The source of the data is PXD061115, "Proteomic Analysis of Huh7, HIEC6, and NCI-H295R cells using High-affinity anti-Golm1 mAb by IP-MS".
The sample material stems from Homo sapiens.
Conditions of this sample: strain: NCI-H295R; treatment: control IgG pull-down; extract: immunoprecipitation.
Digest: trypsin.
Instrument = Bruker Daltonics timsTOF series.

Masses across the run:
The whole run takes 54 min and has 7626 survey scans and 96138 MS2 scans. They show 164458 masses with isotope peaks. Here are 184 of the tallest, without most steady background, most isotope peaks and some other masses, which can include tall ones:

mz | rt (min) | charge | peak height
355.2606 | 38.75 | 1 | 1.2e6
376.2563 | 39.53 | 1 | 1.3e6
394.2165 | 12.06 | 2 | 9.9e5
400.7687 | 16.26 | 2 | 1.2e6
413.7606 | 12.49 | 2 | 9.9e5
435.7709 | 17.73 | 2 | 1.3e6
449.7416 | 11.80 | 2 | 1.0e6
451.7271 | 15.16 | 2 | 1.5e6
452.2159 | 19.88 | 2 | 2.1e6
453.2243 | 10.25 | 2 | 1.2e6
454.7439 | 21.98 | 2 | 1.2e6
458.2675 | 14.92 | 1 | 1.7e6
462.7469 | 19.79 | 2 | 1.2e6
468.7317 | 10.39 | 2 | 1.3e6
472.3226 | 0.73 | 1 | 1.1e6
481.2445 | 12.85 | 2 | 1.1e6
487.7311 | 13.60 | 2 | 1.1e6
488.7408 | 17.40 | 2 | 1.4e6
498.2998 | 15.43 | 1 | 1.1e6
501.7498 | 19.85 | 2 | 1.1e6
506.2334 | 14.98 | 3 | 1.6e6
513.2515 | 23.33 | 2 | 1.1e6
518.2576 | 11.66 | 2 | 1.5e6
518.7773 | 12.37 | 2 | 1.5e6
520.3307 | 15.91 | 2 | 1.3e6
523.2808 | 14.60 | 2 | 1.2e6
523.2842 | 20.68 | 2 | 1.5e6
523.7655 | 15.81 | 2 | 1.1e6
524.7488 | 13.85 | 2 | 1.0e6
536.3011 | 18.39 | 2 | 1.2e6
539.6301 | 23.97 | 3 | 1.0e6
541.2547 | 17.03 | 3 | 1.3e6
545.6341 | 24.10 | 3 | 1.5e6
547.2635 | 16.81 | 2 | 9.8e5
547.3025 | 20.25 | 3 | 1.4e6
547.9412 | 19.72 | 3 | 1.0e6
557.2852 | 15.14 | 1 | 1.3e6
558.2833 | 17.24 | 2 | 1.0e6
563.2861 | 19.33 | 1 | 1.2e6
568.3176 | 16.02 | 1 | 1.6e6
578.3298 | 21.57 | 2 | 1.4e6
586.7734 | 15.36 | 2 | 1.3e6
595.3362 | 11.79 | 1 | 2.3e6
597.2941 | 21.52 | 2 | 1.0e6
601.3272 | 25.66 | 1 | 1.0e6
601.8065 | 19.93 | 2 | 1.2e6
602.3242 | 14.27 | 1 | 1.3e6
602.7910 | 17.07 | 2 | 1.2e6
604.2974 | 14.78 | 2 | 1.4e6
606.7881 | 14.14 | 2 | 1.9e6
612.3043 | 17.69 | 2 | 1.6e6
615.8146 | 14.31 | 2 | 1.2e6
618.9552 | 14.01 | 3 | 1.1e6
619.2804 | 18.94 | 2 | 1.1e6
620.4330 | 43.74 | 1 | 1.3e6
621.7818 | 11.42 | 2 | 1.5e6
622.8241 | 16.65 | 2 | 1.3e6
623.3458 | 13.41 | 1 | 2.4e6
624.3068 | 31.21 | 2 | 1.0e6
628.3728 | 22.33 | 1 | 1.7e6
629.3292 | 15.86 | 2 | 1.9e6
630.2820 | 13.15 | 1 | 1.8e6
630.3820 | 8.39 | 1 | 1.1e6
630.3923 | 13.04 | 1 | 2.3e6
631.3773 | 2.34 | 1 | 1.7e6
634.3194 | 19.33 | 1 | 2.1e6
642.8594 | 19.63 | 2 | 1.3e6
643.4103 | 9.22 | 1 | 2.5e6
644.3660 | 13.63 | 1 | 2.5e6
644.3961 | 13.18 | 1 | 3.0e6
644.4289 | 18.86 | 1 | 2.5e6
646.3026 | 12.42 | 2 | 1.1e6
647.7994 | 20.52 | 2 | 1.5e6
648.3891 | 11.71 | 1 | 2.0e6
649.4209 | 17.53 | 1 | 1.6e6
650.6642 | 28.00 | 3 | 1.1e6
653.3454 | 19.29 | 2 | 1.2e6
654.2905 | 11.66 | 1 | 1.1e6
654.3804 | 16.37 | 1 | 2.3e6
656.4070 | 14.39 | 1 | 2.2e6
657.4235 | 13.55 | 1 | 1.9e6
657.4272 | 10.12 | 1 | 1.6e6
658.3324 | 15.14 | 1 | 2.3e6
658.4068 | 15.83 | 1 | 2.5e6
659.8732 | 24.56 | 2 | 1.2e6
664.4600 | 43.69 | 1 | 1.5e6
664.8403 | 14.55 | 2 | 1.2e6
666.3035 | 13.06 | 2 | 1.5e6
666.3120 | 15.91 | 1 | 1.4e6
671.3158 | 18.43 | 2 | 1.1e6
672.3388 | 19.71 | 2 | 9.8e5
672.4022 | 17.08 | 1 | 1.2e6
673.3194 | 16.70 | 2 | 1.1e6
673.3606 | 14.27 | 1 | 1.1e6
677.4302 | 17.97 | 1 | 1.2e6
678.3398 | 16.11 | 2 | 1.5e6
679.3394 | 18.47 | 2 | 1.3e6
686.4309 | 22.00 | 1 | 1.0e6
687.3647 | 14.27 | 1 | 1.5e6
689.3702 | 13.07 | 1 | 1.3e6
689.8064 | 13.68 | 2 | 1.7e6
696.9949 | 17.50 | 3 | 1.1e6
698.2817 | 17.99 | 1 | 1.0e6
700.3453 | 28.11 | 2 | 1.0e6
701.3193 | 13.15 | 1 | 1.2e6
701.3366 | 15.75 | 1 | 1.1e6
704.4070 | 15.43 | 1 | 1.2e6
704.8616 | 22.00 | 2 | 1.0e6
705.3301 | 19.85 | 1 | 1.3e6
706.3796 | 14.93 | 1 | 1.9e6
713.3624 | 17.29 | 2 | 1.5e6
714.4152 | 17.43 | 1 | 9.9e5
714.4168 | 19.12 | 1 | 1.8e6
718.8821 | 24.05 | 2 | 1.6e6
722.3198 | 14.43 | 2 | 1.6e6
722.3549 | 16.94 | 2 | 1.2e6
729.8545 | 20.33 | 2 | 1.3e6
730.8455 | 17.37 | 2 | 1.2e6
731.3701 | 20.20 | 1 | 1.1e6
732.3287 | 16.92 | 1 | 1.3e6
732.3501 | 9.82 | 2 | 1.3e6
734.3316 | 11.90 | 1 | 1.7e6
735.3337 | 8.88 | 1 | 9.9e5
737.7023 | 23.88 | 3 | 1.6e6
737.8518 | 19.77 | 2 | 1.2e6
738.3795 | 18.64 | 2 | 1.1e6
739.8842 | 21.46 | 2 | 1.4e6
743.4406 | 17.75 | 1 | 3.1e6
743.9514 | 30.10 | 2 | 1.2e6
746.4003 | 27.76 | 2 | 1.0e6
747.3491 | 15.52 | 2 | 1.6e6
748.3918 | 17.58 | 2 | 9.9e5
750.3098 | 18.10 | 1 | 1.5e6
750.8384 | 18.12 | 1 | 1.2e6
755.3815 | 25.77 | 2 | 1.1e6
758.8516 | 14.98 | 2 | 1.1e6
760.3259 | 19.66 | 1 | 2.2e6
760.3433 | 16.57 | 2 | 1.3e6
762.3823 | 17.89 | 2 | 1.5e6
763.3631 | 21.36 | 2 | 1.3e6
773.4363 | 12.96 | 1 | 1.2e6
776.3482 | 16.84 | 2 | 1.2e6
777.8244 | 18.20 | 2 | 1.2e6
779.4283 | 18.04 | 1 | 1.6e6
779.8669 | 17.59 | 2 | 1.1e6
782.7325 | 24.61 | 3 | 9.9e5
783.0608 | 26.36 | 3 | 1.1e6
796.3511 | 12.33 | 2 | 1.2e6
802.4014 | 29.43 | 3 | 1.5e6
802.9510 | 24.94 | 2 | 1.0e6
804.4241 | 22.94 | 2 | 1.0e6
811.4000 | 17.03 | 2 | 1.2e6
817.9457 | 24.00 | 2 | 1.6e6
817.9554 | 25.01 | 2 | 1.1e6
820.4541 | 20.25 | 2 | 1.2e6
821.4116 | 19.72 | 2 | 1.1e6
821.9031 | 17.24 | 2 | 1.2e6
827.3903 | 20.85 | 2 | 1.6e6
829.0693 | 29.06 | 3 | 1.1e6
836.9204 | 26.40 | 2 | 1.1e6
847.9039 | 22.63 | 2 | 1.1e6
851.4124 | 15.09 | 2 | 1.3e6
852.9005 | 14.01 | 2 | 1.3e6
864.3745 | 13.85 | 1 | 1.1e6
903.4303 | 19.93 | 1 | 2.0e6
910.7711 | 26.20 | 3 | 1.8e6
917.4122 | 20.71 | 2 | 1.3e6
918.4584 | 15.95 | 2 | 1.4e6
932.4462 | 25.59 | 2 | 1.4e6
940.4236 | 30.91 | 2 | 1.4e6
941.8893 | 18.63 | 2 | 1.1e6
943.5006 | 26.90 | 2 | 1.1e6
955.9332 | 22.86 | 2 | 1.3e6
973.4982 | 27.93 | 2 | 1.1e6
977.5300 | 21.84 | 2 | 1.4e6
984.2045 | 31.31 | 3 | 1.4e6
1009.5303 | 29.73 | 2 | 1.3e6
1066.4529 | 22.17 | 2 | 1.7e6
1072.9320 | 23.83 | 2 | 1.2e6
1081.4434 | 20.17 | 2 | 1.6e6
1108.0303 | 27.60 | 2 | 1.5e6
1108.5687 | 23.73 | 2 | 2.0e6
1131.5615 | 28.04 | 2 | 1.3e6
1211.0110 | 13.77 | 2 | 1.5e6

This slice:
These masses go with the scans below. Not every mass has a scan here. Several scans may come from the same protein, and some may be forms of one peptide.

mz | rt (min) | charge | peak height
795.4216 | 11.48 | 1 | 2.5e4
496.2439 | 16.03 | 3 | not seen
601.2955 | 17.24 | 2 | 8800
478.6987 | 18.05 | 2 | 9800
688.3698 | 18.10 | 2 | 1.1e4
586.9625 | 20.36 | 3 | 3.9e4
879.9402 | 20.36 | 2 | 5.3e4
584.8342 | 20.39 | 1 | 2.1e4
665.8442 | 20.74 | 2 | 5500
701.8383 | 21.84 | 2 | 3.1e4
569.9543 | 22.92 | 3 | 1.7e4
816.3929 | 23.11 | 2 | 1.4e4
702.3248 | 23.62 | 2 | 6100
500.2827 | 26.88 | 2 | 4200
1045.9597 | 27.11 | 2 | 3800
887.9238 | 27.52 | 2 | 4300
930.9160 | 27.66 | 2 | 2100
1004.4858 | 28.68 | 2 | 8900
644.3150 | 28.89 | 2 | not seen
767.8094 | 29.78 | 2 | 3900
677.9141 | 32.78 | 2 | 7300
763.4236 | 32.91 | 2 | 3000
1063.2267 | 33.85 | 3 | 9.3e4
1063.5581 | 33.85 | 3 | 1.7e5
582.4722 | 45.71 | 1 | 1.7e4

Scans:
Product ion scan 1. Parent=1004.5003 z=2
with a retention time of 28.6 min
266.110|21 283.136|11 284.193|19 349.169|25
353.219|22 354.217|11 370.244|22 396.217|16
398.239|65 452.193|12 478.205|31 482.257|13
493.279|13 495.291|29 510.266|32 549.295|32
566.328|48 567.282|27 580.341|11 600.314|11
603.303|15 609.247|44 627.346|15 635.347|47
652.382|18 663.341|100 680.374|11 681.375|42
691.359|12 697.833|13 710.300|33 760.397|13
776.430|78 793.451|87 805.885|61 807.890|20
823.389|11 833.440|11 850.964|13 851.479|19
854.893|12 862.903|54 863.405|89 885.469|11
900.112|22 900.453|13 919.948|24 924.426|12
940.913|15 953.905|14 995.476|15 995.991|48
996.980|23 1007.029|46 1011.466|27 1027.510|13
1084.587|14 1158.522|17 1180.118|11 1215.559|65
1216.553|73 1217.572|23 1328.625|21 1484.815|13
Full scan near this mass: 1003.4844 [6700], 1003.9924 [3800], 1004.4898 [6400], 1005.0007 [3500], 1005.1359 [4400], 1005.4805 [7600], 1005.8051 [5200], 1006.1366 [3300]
Candidate sequences:
* LGINPANIGFSTLTMESDK	almost certain, 99%
Protein: Clathrin heavy chain 1 (CLTC, Q00610) (or a close relative)
Ion assignments:
int(NPA)	283.136
b3	284.193
y3	349.169
a4	370.244
b4	398.239
y4	478.205
b5	495.291
b6-NH3	549.295
b6	566.328
int(PANIGF)	600.314
y5	609.247
b7-NH3	663.341
b7	680.374
y6	710.300
b8-NH3	776.430
b8	793.451
y15++	805.885
y7	823.389
b9-NH3	833.440
y16++	862.903
y16++ isotope	863.405
y8	924.426
precursor-H2O++	995.476
precursor-NH3++	995.991
y9	1011.466
b11	1084.587
y10	1158.522
y11	1215.559
y11 isotope	1216.553
y12	1328.625

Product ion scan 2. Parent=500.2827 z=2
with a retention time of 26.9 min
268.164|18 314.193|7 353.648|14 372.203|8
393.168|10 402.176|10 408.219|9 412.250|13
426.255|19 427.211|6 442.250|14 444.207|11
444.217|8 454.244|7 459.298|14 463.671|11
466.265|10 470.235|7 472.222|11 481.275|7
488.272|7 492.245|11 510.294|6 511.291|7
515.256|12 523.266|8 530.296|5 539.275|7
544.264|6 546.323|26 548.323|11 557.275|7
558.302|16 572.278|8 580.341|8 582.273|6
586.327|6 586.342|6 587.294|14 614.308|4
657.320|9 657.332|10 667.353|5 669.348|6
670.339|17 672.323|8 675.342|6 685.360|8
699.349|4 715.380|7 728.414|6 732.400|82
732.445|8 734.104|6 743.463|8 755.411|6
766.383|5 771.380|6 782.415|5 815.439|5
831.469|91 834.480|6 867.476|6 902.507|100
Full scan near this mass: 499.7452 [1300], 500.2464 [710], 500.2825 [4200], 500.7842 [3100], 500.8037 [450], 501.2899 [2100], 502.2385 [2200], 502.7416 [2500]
Candidate sequences:
* PAVWSQLAK	almost certain, 99%
Protein: Clathrin heavy chain 1 (CLTC, Q00610)
Ion assignments:
b3	268.164
int(WSQ)	402.176
b4	454.244
y4	459.298
int(WSQL)	515.256
b5-H2O	523.266
y5	546.323
y6-NH3	715.380
y6	732.400
b7	782.415
y7	831.469
y8	902.507

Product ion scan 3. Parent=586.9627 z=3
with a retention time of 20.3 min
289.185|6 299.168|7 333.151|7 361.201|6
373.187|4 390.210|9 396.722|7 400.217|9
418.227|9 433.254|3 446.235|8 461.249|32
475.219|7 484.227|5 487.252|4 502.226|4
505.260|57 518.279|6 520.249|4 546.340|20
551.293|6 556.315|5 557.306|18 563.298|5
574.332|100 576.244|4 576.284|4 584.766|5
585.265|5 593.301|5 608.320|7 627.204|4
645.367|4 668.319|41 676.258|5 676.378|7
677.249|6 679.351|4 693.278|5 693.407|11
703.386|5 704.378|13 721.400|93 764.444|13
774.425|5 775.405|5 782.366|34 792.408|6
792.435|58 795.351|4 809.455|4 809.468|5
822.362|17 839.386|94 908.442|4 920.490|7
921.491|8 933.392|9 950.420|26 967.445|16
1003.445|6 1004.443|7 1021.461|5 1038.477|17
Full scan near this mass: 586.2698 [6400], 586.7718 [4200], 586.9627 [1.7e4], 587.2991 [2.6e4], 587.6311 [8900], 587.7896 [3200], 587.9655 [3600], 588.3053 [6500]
Candidate sequences:
* KFNALFAQGNYSEAAK	almost certain, 99%
Protein: Clathrin heavy chain 1 (CLTC, Q00610)
Ion assignments:
y3	289.185
int(NAL)	299.168
b6++	361.201
b3-NH3	373.187
b3	390.210
b7++	396.722
y4-H2O	400.217
y4	418.227
a4	433.254
int(FNAL)	446.235
b4	461.249
y9-H2O++	475.219
y9++	484.227
y5-H2O	487.252
y5	505.260
a5	546.340
b5-H2O	556.315
b5-NH3	557.306
b5	574.332
y11-NH3++	584.766
y11-NH3++ isotope	585.265
y6	668.319
a6	693.407
b6-H2O	703.386
b6-NH3	704.378
b6	721.400
a7	764.444
b7-H2O	774.425
b7-NH3	775.405
y7	782.366
b7	792.435
y8-NH3	822.362
y8	839.386
b8	920.490
b8 isotope	921.491
y9-NH3	950.420
y9	967.445
y10-NH3	1021.461
y10	1038.477

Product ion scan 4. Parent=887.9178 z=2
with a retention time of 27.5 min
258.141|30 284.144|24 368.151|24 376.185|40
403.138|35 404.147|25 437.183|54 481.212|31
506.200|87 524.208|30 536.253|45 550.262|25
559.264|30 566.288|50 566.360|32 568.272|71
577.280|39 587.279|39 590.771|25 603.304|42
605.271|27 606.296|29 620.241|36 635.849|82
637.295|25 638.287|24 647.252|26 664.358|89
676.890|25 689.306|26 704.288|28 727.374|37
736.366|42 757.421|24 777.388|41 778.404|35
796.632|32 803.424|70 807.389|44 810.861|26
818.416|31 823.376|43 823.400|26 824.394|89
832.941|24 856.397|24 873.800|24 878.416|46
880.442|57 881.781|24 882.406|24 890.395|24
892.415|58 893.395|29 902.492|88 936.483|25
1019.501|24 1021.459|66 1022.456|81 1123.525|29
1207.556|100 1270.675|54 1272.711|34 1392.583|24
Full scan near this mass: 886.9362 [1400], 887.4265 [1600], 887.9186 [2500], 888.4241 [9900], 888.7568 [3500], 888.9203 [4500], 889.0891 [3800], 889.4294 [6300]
Candidate sequences:
* YFGSLSVEDSLEC[+57.0215]LR	highly likely, 90%
Protein: Clathrin heavy chain 1 (CLTC, Q00610)
Ion assignments:
b4-H2O	437.183
b5-H2O	550.262
y4-H2O	559.264
b5	568.272
y4	577.280
b6-H2O	637.295
b7-H2O	736.366
y6	777.388
y7	892.415
y8	1021.459
y8 isotope	1022.456
y10	1207.556

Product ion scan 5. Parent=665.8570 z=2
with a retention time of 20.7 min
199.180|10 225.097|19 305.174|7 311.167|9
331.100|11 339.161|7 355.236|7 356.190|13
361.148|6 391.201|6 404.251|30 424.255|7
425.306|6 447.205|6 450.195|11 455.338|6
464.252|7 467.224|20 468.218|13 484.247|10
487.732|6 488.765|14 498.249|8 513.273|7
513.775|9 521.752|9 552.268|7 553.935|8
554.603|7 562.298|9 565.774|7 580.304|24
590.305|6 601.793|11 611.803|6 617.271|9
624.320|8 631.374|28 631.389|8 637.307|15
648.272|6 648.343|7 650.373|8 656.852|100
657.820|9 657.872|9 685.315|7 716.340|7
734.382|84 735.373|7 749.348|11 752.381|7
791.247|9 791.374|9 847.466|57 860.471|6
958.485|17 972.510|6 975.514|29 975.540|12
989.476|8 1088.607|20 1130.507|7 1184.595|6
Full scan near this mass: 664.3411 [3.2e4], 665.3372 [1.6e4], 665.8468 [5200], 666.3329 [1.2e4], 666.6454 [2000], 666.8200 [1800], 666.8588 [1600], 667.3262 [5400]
Candidate sequences:
* QNLQLCVQVASK	about even, 50%
* QNLQICVQVASK	about even, 50%
Leucine and isoleucine cannot be told apart here.
Protein: Clathrin heavy chain 1 (CLTC, Q00610) (or a close relative)
Ion assignments, assuming the first:
b2-H2O	225.097
b3-NH3	339.161
b3	356.190
y4	404.251
b4-NH3	467.224
b4	484.247
b5-NH3	580.304
y6	631.374
precursor-H2O++	656.852
y7	734.382
y8	847.466
y9	975.514
y10	1088.607
b11	1184.595

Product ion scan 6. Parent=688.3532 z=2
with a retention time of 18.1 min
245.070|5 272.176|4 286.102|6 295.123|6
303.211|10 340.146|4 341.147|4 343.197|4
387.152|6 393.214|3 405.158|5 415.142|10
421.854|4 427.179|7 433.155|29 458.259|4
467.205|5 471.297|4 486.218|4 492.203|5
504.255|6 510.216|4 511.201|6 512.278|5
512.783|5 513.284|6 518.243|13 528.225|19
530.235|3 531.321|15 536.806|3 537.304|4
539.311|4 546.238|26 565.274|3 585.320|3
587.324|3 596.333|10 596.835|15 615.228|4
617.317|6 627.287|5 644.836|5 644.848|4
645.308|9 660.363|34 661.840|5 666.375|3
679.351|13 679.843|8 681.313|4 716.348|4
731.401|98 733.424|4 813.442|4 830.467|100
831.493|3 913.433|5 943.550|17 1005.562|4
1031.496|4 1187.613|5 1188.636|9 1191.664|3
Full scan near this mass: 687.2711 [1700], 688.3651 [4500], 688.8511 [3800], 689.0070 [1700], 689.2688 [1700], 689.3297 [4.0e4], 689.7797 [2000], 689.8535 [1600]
Candidate sequences:
* STDELVAEVEKR	almost certain, 99%
Protein: Clathrin heavy chain 1 (CLTC, Q00610) (or a close relative)
Ion assignments:
b3-H2O	286.102
y2	303.211
a4	405.158
b4-H2O	415.142
b4	433.155
a5	518.243
b5-H2O	528.225
y4	531.321
y9++	536.806
y9++ isotope	537.304
b5	546.238
b6-H2O	627.287
y11++	644.836
b6	645.308
y5	660.363
precursor-H2O++	679.351
precursor-NH3++	679.843
b7	716.348
y6	731.401
y7-NH3	813.442
y7	830.467
y8	943.550
y10	1187.613

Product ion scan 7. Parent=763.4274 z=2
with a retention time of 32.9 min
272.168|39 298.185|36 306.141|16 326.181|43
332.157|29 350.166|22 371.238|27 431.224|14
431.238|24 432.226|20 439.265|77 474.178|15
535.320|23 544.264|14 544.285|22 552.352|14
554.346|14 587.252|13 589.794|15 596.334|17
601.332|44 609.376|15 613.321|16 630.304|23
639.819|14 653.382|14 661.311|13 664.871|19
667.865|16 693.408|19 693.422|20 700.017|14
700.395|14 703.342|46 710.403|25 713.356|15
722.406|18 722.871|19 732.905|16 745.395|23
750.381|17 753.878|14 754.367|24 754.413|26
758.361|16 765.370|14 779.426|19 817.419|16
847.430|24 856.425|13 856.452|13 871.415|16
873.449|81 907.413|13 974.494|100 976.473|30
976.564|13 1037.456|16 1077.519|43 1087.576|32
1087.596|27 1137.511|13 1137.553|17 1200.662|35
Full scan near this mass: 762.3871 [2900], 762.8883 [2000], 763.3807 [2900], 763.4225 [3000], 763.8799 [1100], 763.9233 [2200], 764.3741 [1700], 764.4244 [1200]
Candidate sequences:
* [+26.0157]-WLLLTGISAQQNR	less likely, 35%
* anything else	more likely than not, 65%
Protein: Clathrin heavy chain 1 (CLTC, Q00610), if the peptide is right
Ion assignments:
a2	298.185
b2	326.181
b3	439.265
y10++	544.285
b4	552.352
y6	703.342
precursor-H2O++	754.413
y8-NH3	856.425
y8	873.449
y9	974.494
y10	1087.576
y11	1200.662

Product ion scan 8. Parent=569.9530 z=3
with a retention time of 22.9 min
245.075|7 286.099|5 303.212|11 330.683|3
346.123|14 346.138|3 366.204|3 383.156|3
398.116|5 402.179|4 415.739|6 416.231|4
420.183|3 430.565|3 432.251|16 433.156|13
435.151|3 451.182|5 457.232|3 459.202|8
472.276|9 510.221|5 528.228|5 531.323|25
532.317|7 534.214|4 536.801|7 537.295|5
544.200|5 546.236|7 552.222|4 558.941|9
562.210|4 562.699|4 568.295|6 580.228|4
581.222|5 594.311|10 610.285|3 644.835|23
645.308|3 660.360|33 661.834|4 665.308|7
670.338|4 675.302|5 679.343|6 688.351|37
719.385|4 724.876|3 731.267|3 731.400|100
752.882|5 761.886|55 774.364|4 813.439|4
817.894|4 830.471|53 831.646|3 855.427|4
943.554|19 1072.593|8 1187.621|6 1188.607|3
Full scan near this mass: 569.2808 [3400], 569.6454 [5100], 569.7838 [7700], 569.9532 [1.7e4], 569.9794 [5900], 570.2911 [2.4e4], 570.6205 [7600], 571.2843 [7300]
Compared with scan 6, this peptide measures about 332.15 Da heavier. The peaks in common include that scan's y4, y5, y6, y7, y8, y9++, y10 and y11++.
Candidate sequences:
* GQFSTDELVAEVEKR	almost certain, 99%
Protein: Clathrin heavy chain 1 (CLTC, Q00610) (or a close relative)
Ion assignments:
int(DE)	245.075
y2	303.212
y5++	330.683
int(TDE)	346.123
y6++	366.204
b4-H2O	402.179
y7++	415.739
b4	420.183
y3	432.251
int(STDE)	433.156
int(FSTD)	451.182
int(TDEL)	459.202
y8++	472.276
y4	531.323
y9++	536.801
y10++	594.311
y11++	644.835
y5	660.360
y12-H2O++	679.343
y12++	688.351
y6	731.400
y13-H2O++	752.882
y13++	761.886
y7-NH3	813.439
y7	830.471
y8	943.554
y9	1072.593
y10	1187.621

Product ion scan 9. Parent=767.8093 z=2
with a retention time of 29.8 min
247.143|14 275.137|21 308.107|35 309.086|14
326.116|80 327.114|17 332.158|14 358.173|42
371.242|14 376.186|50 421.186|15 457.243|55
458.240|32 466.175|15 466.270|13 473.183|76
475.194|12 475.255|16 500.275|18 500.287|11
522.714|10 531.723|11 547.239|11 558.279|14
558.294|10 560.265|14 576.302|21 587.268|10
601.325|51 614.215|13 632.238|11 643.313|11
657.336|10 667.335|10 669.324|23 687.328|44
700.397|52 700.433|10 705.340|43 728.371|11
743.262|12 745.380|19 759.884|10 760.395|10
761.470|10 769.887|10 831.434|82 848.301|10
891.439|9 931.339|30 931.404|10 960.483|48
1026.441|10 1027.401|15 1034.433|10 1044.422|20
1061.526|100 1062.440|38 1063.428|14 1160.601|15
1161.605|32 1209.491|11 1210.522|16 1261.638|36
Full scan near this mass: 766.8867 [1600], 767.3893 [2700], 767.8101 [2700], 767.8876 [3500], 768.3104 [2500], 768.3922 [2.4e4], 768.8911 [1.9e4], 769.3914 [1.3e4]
Candidate sequences:
* MEGNAEESTLFC[+57.0215]F	more likely than not, 75%
* anything else	less likely, 25%
Protein: Clathrin heavy chain 1 (CLTC, Q00610), if the peptide is right
Ion assignments:
y2-H2O	308.107
y2	326.116
int(LFC[+57.0215])	421.186
y3	473.183
b6-H2O	614.215
b6	632.238
y5	687.328
b7-H2O	743.262
b8	848.301
b9-H2O	931.339
b10-H2O	1044.422
b10	1062.440
b11	1209.491

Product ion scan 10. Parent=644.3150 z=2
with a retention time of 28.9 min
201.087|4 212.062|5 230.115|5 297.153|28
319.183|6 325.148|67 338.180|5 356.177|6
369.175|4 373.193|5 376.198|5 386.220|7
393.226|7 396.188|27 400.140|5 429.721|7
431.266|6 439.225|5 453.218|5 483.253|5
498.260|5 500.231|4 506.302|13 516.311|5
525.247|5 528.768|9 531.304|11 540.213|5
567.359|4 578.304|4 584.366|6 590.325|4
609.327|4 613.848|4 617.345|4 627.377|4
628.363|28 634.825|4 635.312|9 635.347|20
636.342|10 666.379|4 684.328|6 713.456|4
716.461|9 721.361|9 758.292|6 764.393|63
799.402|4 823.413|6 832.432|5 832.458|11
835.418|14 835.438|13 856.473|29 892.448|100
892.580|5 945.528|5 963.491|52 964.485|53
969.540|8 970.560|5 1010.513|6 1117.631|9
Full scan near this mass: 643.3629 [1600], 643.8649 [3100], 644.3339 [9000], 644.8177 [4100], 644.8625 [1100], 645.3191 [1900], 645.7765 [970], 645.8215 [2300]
Candidate sequences:
* N[-17.0265]NLAGAEELFAR	less likely, 35%
* NN[-17.0265]LAGAEELFAR	less likely, 35%
* anything else	less likely, 30%
The peaks do not settle the modification site.
Protein: Clathrin heavy chain 1 (CLTC, Q00610), if the peptide is right
Ion assignments, assuming the first:
int(AE)	201.087
a3	297.153
b3	325.148
y3-NH3	376.198
y3	393.226
b4	396.188
b5	453.218
y4	506.302
y5-H2O	617.345
precursor-H2O++	635.312
y5	635.347
y6	764.393
y7	835.438
y8	892.448
y9	963.491
y9 isotope	964.485

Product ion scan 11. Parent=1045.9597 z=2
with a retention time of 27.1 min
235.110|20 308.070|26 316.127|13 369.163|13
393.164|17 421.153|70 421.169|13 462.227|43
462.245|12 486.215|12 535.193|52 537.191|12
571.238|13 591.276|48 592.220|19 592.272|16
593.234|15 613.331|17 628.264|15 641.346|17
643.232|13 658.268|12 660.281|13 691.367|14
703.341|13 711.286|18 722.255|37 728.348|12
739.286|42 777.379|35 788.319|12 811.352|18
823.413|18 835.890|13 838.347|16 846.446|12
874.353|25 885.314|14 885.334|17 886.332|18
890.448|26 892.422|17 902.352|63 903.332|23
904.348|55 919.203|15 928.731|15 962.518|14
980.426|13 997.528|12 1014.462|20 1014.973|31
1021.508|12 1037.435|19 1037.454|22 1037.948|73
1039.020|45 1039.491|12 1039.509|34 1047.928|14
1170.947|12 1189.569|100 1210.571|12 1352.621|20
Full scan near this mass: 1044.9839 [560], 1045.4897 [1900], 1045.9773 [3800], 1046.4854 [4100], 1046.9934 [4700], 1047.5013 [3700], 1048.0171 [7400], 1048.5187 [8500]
Candidate sequences:
* C[+57.0215]M[+15.9949]INGFYPSDISVEWEK	almost certain, 99%
Ion assignments:
b2	308.070
int(EW)	316.127
a3	393.164
b3	421.153
y3	462.227
b4	535.193
y4	591.276
b5	592.220
a6	711.286
b6-NH3	722.255
b6	739.286
y6	777.379
y14++	835.890
b7-CH4SO	838.347
a7	874.353
b7-NH3	885.334
b7-NH3 isotope	886.332
y7	890.448
y15++	892.422
b7	902.352
precursor-NH3++	1037.454
y10	1189.569
y11	1352.621

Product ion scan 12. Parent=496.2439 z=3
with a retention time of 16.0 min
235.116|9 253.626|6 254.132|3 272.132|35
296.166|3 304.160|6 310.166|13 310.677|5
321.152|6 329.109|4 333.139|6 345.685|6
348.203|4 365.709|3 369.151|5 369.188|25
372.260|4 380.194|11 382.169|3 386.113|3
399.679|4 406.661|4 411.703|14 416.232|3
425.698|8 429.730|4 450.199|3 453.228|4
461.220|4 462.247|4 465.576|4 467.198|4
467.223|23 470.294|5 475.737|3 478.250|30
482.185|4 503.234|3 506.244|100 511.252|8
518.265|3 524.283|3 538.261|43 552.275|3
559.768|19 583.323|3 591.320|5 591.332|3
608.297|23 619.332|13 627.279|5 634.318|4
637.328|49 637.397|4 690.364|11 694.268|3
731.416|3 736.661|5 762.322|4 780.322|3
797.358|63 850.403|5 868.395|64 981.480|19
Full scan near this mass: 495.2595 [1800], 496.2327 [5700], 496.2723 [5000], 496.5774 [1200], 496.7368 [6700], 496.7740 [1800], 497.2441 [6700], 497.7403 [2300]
Candidate sequences:
* RDPHLAC[+57.0215]VAYER	almost certain, 99%
Protein: Clathrin heavy chain 1 (CLTC, Q00610) (or a close relative)
Ion assignments:
int(PH)	235.116
b4++	253.626
b2	272.132
y2	304.160
b5++	310.166
b6++	345.685
int(PHL)	348.203
b3	369.188
b7++	425.698
y3-NH3	450.199
y3	467.223
a4	478.250
b4	506.244
y4	538.261
y9++	559.768
a5	591.332
y10++	608.297
b5	619.332
y5	637.328
b6	690.364
y6-NH3	780.322
y6	797.358
b7	850.403
y7	868.395
y8	981.480

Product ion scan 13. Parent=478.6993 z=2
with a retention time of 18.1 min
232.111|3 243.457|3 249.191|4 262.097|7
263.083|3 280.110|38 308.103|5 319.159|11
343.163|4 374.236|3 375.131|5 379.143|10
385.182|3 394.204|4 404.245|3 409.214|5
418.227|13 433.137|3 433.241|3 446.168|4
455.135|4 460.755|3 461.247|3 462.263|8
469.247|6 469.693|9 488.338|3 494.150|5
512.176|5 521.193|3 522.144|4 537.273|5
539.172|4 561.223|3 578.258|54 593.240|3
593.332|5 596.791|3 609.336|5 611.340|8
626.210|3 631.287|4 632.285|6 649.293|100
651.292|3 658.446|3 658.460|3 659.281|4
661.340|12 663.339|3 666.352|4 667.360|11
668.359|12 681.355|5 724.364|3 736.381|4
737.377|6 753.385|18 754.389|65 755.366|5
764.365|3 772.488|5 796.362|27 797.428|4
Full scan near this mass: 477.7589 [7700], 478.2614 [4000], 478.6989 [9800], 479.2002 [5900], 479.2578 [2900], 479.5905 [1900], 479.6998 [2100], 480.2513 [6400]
Candidate sequences:
* C[+57.0215]FAC[+57.0215]VDGK	almost certain, 99%
Protein: Clathrin heavy chain 1 (CLTC, Q00610)
Ion assignments:
a2	280.110
b2	308.103
y3	319.159
int(C[+57.0215]VD)	375.131
b3	379.143
y4	418.227
int(AC[+57.0215]VD)	446.168
precursor-H2O++	469.693
b4	539.172
y5	578.258
y6-H2O	631.287
y6	649.293
y7	796.362

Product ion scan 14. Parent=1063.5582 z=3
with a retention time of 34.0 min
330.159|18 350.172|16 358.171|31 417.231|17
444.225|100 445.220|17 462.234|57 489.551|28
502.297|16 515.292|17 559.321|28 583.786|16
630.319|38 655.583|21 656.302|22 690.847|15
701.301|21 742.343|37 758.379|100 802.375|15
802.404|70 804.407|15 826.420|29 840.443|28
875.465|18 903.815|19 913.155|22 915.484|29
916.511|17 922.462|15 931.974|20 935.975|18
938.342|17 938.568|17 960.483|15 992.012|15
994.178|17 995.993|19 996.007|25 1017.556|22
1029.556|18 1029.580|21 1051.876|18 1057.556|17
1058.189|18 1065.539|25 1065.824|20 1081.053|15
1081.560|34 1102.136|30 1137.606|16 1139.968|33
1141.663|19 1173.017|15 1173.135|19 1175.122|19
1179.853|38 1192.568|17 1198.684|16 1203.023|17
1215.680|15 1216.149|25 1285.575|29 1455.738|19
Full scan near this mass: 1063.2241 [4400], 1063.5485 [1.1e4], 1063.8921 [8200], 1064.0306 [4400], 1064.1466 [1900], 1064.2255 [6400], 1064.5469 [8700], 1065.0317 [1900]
Candidate sequences:
* FQSVPAQPGQ[+0.9840]TSPLLQYFGILLDQGQLNK	less likely, 35%
* FQSVPAQPGQTSPLLQ[+0.9840]YFGILLDQGQLNK	less likely, 35%
* FQSVPAQPGQTSPLLQYFGILLDQGQLNK as its M+1 isotope	less likely, 15%
* anything else	less likely, 15%
Protein: Clathrin heavy chain 1 (CLTC, Q00610), if the peptide is right
Ion assignments, assuming the first:
b4-H2O	444.225
b4	462.234
y4	502.297
y5	559.321
b6	630.319
b7	758.379
y7	802.404
y15++	875.465
y8	915.484
precursor-H2O+++	1057.556
y10	1141.663
y11	1198.684
y22++	1216.149

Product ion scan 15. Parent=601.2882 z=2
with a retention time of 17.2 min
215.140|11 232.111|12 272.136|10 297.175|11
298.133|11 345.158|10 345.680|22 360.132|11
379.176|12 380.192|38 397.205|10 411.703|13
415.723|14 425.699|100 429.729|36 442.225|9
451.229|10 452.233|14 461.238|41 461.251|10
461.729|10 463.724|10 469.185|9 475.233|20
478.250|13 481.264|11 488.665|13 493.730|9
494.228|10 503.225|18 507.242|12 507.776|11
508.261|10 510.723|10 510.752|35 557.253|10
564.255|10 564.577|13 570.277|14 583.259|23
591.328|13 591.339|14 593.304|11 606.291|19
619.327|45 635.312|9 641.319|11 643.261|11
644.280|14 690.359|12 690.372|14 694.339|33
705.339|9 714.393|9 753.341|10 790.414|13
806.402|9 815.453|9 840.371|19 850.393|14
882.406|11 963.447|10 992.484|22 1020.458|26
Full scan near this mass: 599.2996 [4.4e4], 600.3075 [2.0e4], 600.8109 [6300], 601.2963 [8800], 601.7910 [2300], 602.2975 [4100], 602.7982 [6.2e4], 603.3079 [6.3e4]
Relative to scan 12, the neutral mass is about 285.15 Da lighter. Shared peaks include scan 12's b2, b5, b6, b6++, b7 and b7++. Shifted by that mass: that scan's y7 to 583.259 (y5 here).
Candidate sequences:
* RDPHLAC[+57.0215]VAY	almost certain, 99%
Protein: Clathrin heavy chain 1 (CLTC, Q00610) (or a close relative)
Ion assignments:
b2	272.136
int(LAC[+57.0215])	345.158
b6++	345.680
b7++	425.699
b8++	475.233
b9++	510.752
y5	583.259
a5	591.328
b5	619.327
b6	690.372
b7	850.393

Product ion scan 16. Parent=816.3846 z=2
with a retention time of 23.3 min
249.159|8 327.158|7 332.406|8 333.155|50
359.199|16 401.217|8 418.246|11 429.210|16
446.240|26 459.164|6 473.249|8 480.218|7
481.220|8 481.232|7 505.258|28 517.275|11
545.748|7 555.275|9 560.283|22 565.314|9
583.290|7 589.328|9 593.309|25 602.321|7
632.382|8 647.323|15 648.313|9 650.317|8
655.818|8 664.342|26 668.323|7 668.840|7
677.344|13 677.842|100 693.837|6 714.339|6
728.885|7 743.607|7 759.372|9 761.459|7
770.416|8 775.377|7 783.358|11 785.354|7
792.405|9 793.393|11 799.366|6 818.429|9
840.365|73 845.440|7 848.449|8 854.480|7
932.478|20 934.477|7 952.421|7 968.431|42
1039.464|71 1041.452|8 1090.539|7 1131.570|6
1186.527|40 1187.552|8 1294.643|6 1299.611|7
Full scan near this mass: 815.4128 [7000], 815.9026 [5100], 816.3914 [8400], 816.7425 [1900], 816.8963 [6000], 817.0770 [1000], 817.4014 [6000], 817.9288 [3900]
Candidate sequences:
* FNALFAQGN[+0.9840]YSEAAK	almost certain, 98%
Protein: Clathrin heavy chain 1 (CLTC, Q00610)
Ion assignments:
b3	333.155
a4	418.246
b4-NH3	429.210
b4	446.240
y5	505.258
a5	565.314
b5	593.309
b6-NH3	647.323
y12++	650.317
b6	664.342
y6	668.323
b7-NH3	775.377
y7	783.358
b7	792.405
y8	840.365
y9	968.431
y10	1039.464
y11	1186.527
y12	1299.611

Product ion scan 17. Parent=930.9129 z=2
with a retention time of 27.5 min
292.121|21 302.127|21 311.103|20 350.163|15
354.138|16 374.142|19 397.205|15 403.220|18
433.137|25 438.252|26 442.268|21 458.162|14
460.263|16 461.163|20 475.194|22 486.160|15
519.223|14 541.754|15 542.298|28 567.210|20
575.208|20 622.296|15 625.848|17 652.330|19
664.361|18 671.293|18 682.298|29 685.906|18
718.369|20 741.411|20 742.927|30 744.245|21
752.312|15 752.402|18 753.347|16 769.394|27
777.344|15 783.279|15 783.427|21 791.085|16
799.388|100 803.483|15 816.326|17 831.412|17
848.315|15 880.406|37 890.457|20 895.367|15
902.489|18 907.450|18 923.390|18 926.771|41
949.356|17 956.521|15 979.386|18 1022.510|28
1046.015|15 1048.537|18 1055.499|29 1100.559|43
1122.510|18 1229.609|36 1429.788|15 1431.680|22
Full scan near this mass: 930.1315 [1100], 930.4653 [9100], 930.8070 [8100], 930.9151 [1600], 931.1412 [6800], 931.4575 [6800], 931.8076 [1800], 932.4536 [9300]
Candidate sequences:
* MEGNAEESTLFC[+57.0215]FAVR	highly likely, 90%
Protein: Clathrin heavy chain 1 (CLTC, Q00610)
Ion assignments:
b5-NH3	486.160
y5	652.330
b7-NH3	744.245
y6	799.388
b8	848.315
b9	949.356
y9	1100.559
y10	1229.609

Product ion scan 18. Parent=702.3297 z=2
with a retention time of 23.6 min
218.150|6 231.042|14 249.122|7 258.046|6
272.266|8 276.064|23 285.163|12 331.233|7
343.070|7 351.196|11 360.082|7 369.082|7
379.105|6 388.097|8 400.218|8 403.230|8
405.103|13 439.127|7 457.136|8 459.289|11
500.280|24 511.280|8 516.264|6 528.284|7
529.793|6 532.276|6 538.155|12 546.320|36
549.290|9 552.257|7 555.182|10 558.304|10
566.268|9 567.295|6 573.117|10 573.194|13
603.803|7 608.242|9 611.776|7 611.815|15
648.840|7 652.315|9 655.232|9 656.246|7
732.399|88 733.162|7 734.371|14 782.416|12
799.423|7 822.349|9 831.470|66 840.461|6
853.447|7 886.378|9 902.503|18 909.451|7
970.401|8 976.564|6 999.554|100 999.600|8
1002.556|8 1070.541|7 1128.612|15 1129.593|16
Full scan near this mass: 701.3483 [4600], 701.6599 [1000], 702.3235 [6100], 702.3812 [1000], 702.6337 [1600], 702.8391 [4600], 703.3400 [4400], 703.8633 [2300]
Compared with scan 2, this peptide measures about 404.09 Da heavier. Recurring here: that scan's y4, y5, y6, y7 and y8.
Candidate sequences:
* C[+57.0215]N[+0.9840]EPAVWSQLAK	almost certain, 99%
Protein: Clathrin heavy chain 1 (CLTC, Q00610)
Ion assignments:
y2	218.150
b2	276.064
y3	331.233
int(SQLA)	400.218
b3	405.103
y4	459.289
y9++	500.280
y5	546.320
b5-H2O	555.182
b5	573.194
b6-NH3	655.232
y6	732.399
y7	831.470
y8	902.503
y9	999.554
y10	1128.612

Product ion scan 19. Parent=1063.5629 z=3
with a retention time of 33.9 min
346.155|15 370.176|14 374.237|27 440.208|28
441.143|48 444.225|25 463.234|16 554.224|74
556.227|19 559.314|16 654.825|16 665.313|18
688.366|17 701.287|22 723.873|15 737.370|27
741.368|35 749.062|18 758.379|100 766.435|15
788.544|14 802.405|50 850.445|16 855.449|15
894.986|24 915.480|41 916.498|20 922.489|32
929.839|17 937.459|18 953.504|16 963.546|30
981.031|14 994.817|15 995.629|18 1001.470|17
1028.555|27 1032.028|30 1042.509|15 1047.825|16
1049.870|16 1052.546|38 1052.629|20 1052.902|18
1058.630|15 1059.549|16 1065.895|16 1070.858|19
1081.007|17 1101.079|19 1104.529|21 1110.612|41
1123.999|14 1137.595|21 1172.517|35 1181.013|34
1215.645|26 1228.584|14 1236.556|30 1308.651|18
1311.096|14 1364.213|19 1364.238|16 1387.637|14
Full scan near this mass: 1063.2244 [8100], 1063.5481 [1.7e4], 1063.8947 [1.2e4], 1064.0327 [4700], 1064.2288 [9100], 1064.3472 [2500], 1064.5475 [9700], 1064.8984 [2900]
Candidate sequences:
* FQSVPAQPGQTSPLLQYFGILLDQGQLNK as its M+1 isotope	highly likely, 85%
* anything else	less likely, 15%
Protein: Clathrin heavy chain 1 (CLTC, Q00610)
Ion assignments:
y3	374.237
b4-H2O	444.225
y5	559.314
b7	758.379
y7	802.405
y8	915.480
y9	1028.555
y22++	1215.645
b12	1228.584

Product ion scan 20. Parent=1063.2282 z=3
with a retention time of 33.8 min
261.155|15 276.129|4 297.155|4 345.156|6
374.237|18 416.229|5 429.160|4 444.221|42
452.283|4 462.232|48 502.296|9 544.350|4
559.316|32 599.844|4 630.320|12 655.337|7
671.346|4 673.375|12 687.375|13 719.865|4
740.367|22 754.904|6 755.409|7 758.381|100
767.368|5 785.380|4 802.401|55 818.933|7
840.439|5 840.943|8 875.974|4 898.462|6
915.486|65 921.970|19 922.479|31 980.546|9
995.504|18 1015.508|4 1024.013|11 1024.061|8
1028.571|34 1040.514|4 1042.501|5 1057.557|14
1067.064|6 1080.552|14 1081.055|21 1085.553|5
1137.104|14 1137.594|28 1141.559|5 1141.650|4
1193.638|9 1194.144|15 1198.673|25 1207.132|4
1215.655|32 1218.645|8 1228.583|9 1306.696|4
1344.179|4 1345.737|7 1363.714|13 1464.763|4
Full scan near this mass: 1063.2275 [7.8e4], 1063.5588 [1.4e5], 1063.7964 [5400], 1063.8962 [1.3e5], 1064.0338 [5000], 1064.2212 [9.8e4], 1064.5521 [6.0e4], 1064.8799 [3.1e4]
Candidate sequences:
* FQSVPAQPGQTSPLLQYFGILLDQGQLNK	almost certain, 99%
Protein: Clathrin heavy chain 1 (CLTC, Q00610)
Ion assignments:
y2	261.155
b2	276.129
int(PAQ)	297.155
b3-H2O	345.156
y3	374.237
b4-H2O	444.221
int(PLLQ)	452.283
b4	462.232
y4	502.296
y5	559.316
y11++	599.844
b6	630.320
y12++	673.375
y6	687.375
b7-H2O	740.367
y13++	754.904
y13++ isotope	755.409
b7	758.381
y7-NH3	785.380
y7	802.401
y14++	818.933
y8-NH3	898.462
y8	915.486
y17++	980.546
y18++	1024.061
y9	1028.571
b10	1040.514
precursor-NH3+++	1057.557
b11	1141.559
y10	1141.650
y11	1198.673
y22-NH3++	1207.132
y22++	1215.655
b12	1228.583
y24-NH3++	1306.696
y12	1345.737
y25++	1363.714

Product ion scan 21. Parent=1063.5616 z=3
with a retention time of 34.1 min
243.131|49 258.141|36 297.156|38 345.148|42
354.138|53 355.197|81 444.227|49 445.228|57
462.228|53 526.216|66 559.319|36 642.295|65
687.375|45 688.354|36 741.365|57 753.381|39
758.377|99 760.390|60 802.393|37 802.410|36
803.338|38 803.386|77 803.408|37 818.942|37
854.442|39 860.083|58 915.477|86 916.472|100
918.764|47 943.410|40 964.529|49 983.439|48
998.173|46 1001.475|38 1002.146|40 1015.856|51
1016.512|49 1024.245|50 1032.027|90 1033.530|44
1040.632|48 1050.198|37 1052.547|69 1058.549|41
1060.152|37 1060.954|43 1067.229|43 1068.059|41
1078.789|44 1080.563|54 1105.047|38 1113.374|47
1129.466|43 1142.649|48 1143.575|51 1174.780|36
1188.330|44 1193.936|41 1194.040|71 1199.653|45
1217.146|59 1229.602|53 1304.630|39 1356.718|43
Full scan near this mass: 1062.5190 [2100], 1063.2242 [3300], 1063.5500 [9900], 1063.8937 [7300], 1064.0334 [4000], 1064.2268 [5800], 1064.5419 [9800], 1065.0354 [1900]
Candidate sequences:
* FQSVPAQPGQTSPLLQYFGILLDQ[+0.9840]GQLNK	about even, 50%
* FQSVPAQPGQTSPLLQYFGILLDQGQLNK as its M+1 isotope	less likely, 20%
* anything else	less likely, 30%
A deamidated peptide is hard to tell from a heavier isotope of the unmodified one.
Protein: Clathrin heavy chain 1 (CLTC, Q00610), if the peptide is right
Ion assignments, assuming the first:
b3-H2O	345.148
b4-H2O	444.227
b4	462.228
y5	559.319
y6	688.354
b7-NH3	741.365
b7	758.377
y7	803.386
y8	916.472
y10	1142.649
y11	1199.653

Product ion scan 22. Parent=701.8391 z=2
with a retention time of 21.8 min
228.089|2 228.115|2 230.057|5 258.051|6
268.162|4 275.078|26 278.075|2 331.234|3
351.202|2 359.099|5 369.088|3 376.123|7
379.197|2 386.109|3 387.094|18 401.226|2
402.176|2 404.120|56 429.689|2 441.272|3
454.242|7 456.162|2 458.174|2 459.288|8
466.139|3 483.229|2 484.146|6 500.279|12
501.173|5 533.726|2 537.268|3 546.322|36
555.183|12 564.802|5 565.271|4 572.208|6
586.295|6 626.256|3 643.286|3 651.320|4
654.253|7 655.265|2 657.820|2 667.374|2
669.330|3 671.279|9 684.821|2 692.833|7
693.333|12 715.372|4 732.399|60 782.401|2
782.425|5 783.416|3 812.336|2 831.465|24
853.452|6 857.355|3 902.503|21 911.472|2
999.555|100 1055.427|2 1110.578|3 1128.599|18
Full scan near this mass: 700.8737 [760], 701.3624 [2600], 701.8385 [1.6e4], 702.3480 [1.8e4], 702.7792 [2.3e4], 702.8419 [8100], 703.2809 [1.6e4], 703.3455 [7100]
Compared with scan 18, the neutral mass is about 0.98 Da lighter. Shared peaks include that scan's y4, y5, y6, y7, y8, y9, y9++ and y10. Shifted by that mass: that scan's b2 to 275.078, b3 to 404.120, b5 to 572.208.
Candidate sequences:
* C[+57.0215]NEPAVWSQLAK	almost certain, 99%
Protein: Clathrin heavy chain 1 (CLTC, Q00610)
Ion assignments:
b2-NH3	258.051
int(PAV)	268.162
b2	275.078
y3	331.234
a3	376.123
b3-H2O	386.109
b3-NH3	387.094
int(WSQ)	402.176
b3	404.120
int(PAVW)	454.242
y4	459.288
b4-NH3	484.146
y9++	500.279
b4	501.173
y5	546.322
b5-NH3	555.183
y10++	564.802
b5	572.208
a6	643.286
b6-NH3	654.253
int(PAVWSQ)	669.330
b6	671.279
precursor-H2O++	692.833
precursor-NH3++	693.333
y6-NH3	715.372
y6	732.399
y7	831.465
b7	857.355
y8	902.503
y9	999.555
b9-NH3	1055.427
y10-H2O	1110.578
y10	1128.599

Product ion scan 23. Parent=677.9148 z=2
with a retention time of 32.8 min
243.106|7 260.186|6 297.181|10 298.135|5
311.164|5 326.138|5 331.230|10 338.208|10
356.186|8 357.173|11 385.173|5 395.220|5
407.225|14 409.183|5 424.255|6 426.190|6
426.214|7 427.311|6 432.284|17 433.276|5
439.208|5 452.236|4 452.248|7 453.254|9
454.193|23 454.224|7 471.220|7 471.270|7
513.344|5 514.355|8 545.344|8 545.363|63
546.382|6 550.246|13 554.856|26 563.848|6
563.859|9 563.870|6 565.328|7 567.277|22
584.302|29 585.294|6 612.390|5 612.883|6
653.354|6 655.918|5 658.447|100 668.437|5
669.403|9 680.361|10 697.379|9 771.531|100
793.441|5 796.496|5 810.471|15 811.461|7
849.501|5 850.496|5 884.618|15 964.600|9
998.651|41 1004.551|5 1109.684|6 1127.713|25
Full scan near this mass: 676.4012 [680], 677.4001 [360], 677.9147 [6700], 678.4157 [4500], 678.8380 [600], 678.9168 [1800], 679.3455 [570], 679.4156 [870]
Candidate sequences:
* N[+0.9840]LQNLLILTAIK	about even, 50%
* NLQ[+0.9840]NLLILTAIK	about even, 45%
The peaks do not settle the modification site.
Protein: Clathrin heavy chain 1 (CLTC, Q00610) (or a close relative)
Ion assignments, assuming the first:
int(QN)	243.106
y3	331.230
b3	357.173
y4	432.284
b4-NH3	454.193
b4	471.220
y5	545.363
y10-H2O++	554.856
y10++	563.859
b5-NH3	567.277
b5	584.302
y6	658.447
precursor-NH3++	669.403
b6-NH3	680.361
b6	697.379
y7	771.531
b7-NH3	793.441
b7	810.471
y8	884.618
y9	998.651
y10-NH3	1109.684

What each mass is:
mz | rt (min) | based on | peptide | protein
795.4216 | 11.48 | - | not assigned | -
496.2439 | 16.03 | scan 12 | RDPHLAC[+57.0215]VAYER | CLTC (or a close relative)
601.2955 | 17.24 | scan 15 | RDPHLAC[+57.0215]VAY | CLTC (or a close relative)
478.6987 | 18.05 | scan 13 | C[+57.0215]FAC[+57.0215]VDGK | CLTC
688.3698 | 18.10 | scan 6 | STDELVAEVEKR | CLTC (or a close relative)
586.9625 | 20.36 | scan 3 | KFNALFAQGNYSEAAK | CLTC
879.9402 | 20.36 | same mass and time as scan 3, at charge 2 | KFNALFAQGNYSEAAK | CLTC
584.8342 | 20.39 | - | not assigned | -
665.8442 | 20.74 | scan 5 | QNLQLCVQVASK (I or L uncertain) | CLTC (or a close relative)
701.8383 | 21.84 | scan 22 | C[+57.0215]NEPAVWSQLAK | CLTC
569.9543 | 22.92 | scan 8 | GQFSTDELVAEVEKR | CLTC (or a close relative)
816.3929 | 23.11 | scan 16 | FNALFAQGN[+0.9840]YSEAAK | CLTC
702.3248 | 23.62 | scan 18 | C[+57.0215]N[+0.9840]EPAVWSQLAK | CLTC
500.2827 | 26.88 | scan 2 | PAVWSQLAK | CLTC
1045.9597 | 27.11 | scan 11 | C[+57.0215]M[+15.9949]INGFYPSDISVEWEK | -
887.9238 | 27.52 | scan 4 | YFGSLSVEDSLEC[+57.0215]LR | CLTC
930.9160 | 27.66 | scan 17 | MEGNAEESTLFC[+57.0215]FAVR | CLTC
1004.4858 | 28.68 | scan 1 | LGINPANIGFSTLTMESDK | CLTC (or a close relative)
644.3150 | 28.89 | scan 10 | N[-17.0265]NLAGAEELFAR (only a guess) | CLTC, if the peptide is right
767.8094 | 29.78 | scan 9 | MEGNAEESTLFC[+57.0215]F (uncertain) | CLTC, if the peptide is right
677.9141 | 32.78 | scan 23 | N[+0.9840]LQNLLILTAIK (site uncertain) | CLTC (or a close relative)
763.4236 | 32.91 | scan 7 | [+26.0157]-WLLLTGISAQQNR (only a guess) | CLTC, if the peptide is right
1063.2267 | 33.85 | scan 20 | FQSVPAQPGQTSPLLQYFGILLDQGQLNK | CLTC
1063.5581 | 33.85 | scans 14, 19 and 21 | FQSVPAQPGQTSPLLQYFGILLDQGQLNK as its M+1 isotope | CLTC
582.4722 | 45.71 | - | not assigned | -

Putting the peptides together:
- Scans 1, 2, 3, 4, 5, 6, 8, 12, 13, 15, 16, 17, 18, 19, 20, 22 and 23: 15 peptides of Clathrin heavy chain 1 (CLTC, Q00610). These scans cover residues 18-36, 206-221, 367-382, 401-429, 654-668, 677-688, 838-852, 912-923, 1023-1034, 1102-1113 and 1257-1264 of its 1675 residues. 7 of the peptides could also come from a close relative. Scans 7, 9, 10, 14 and 21 may belong here too.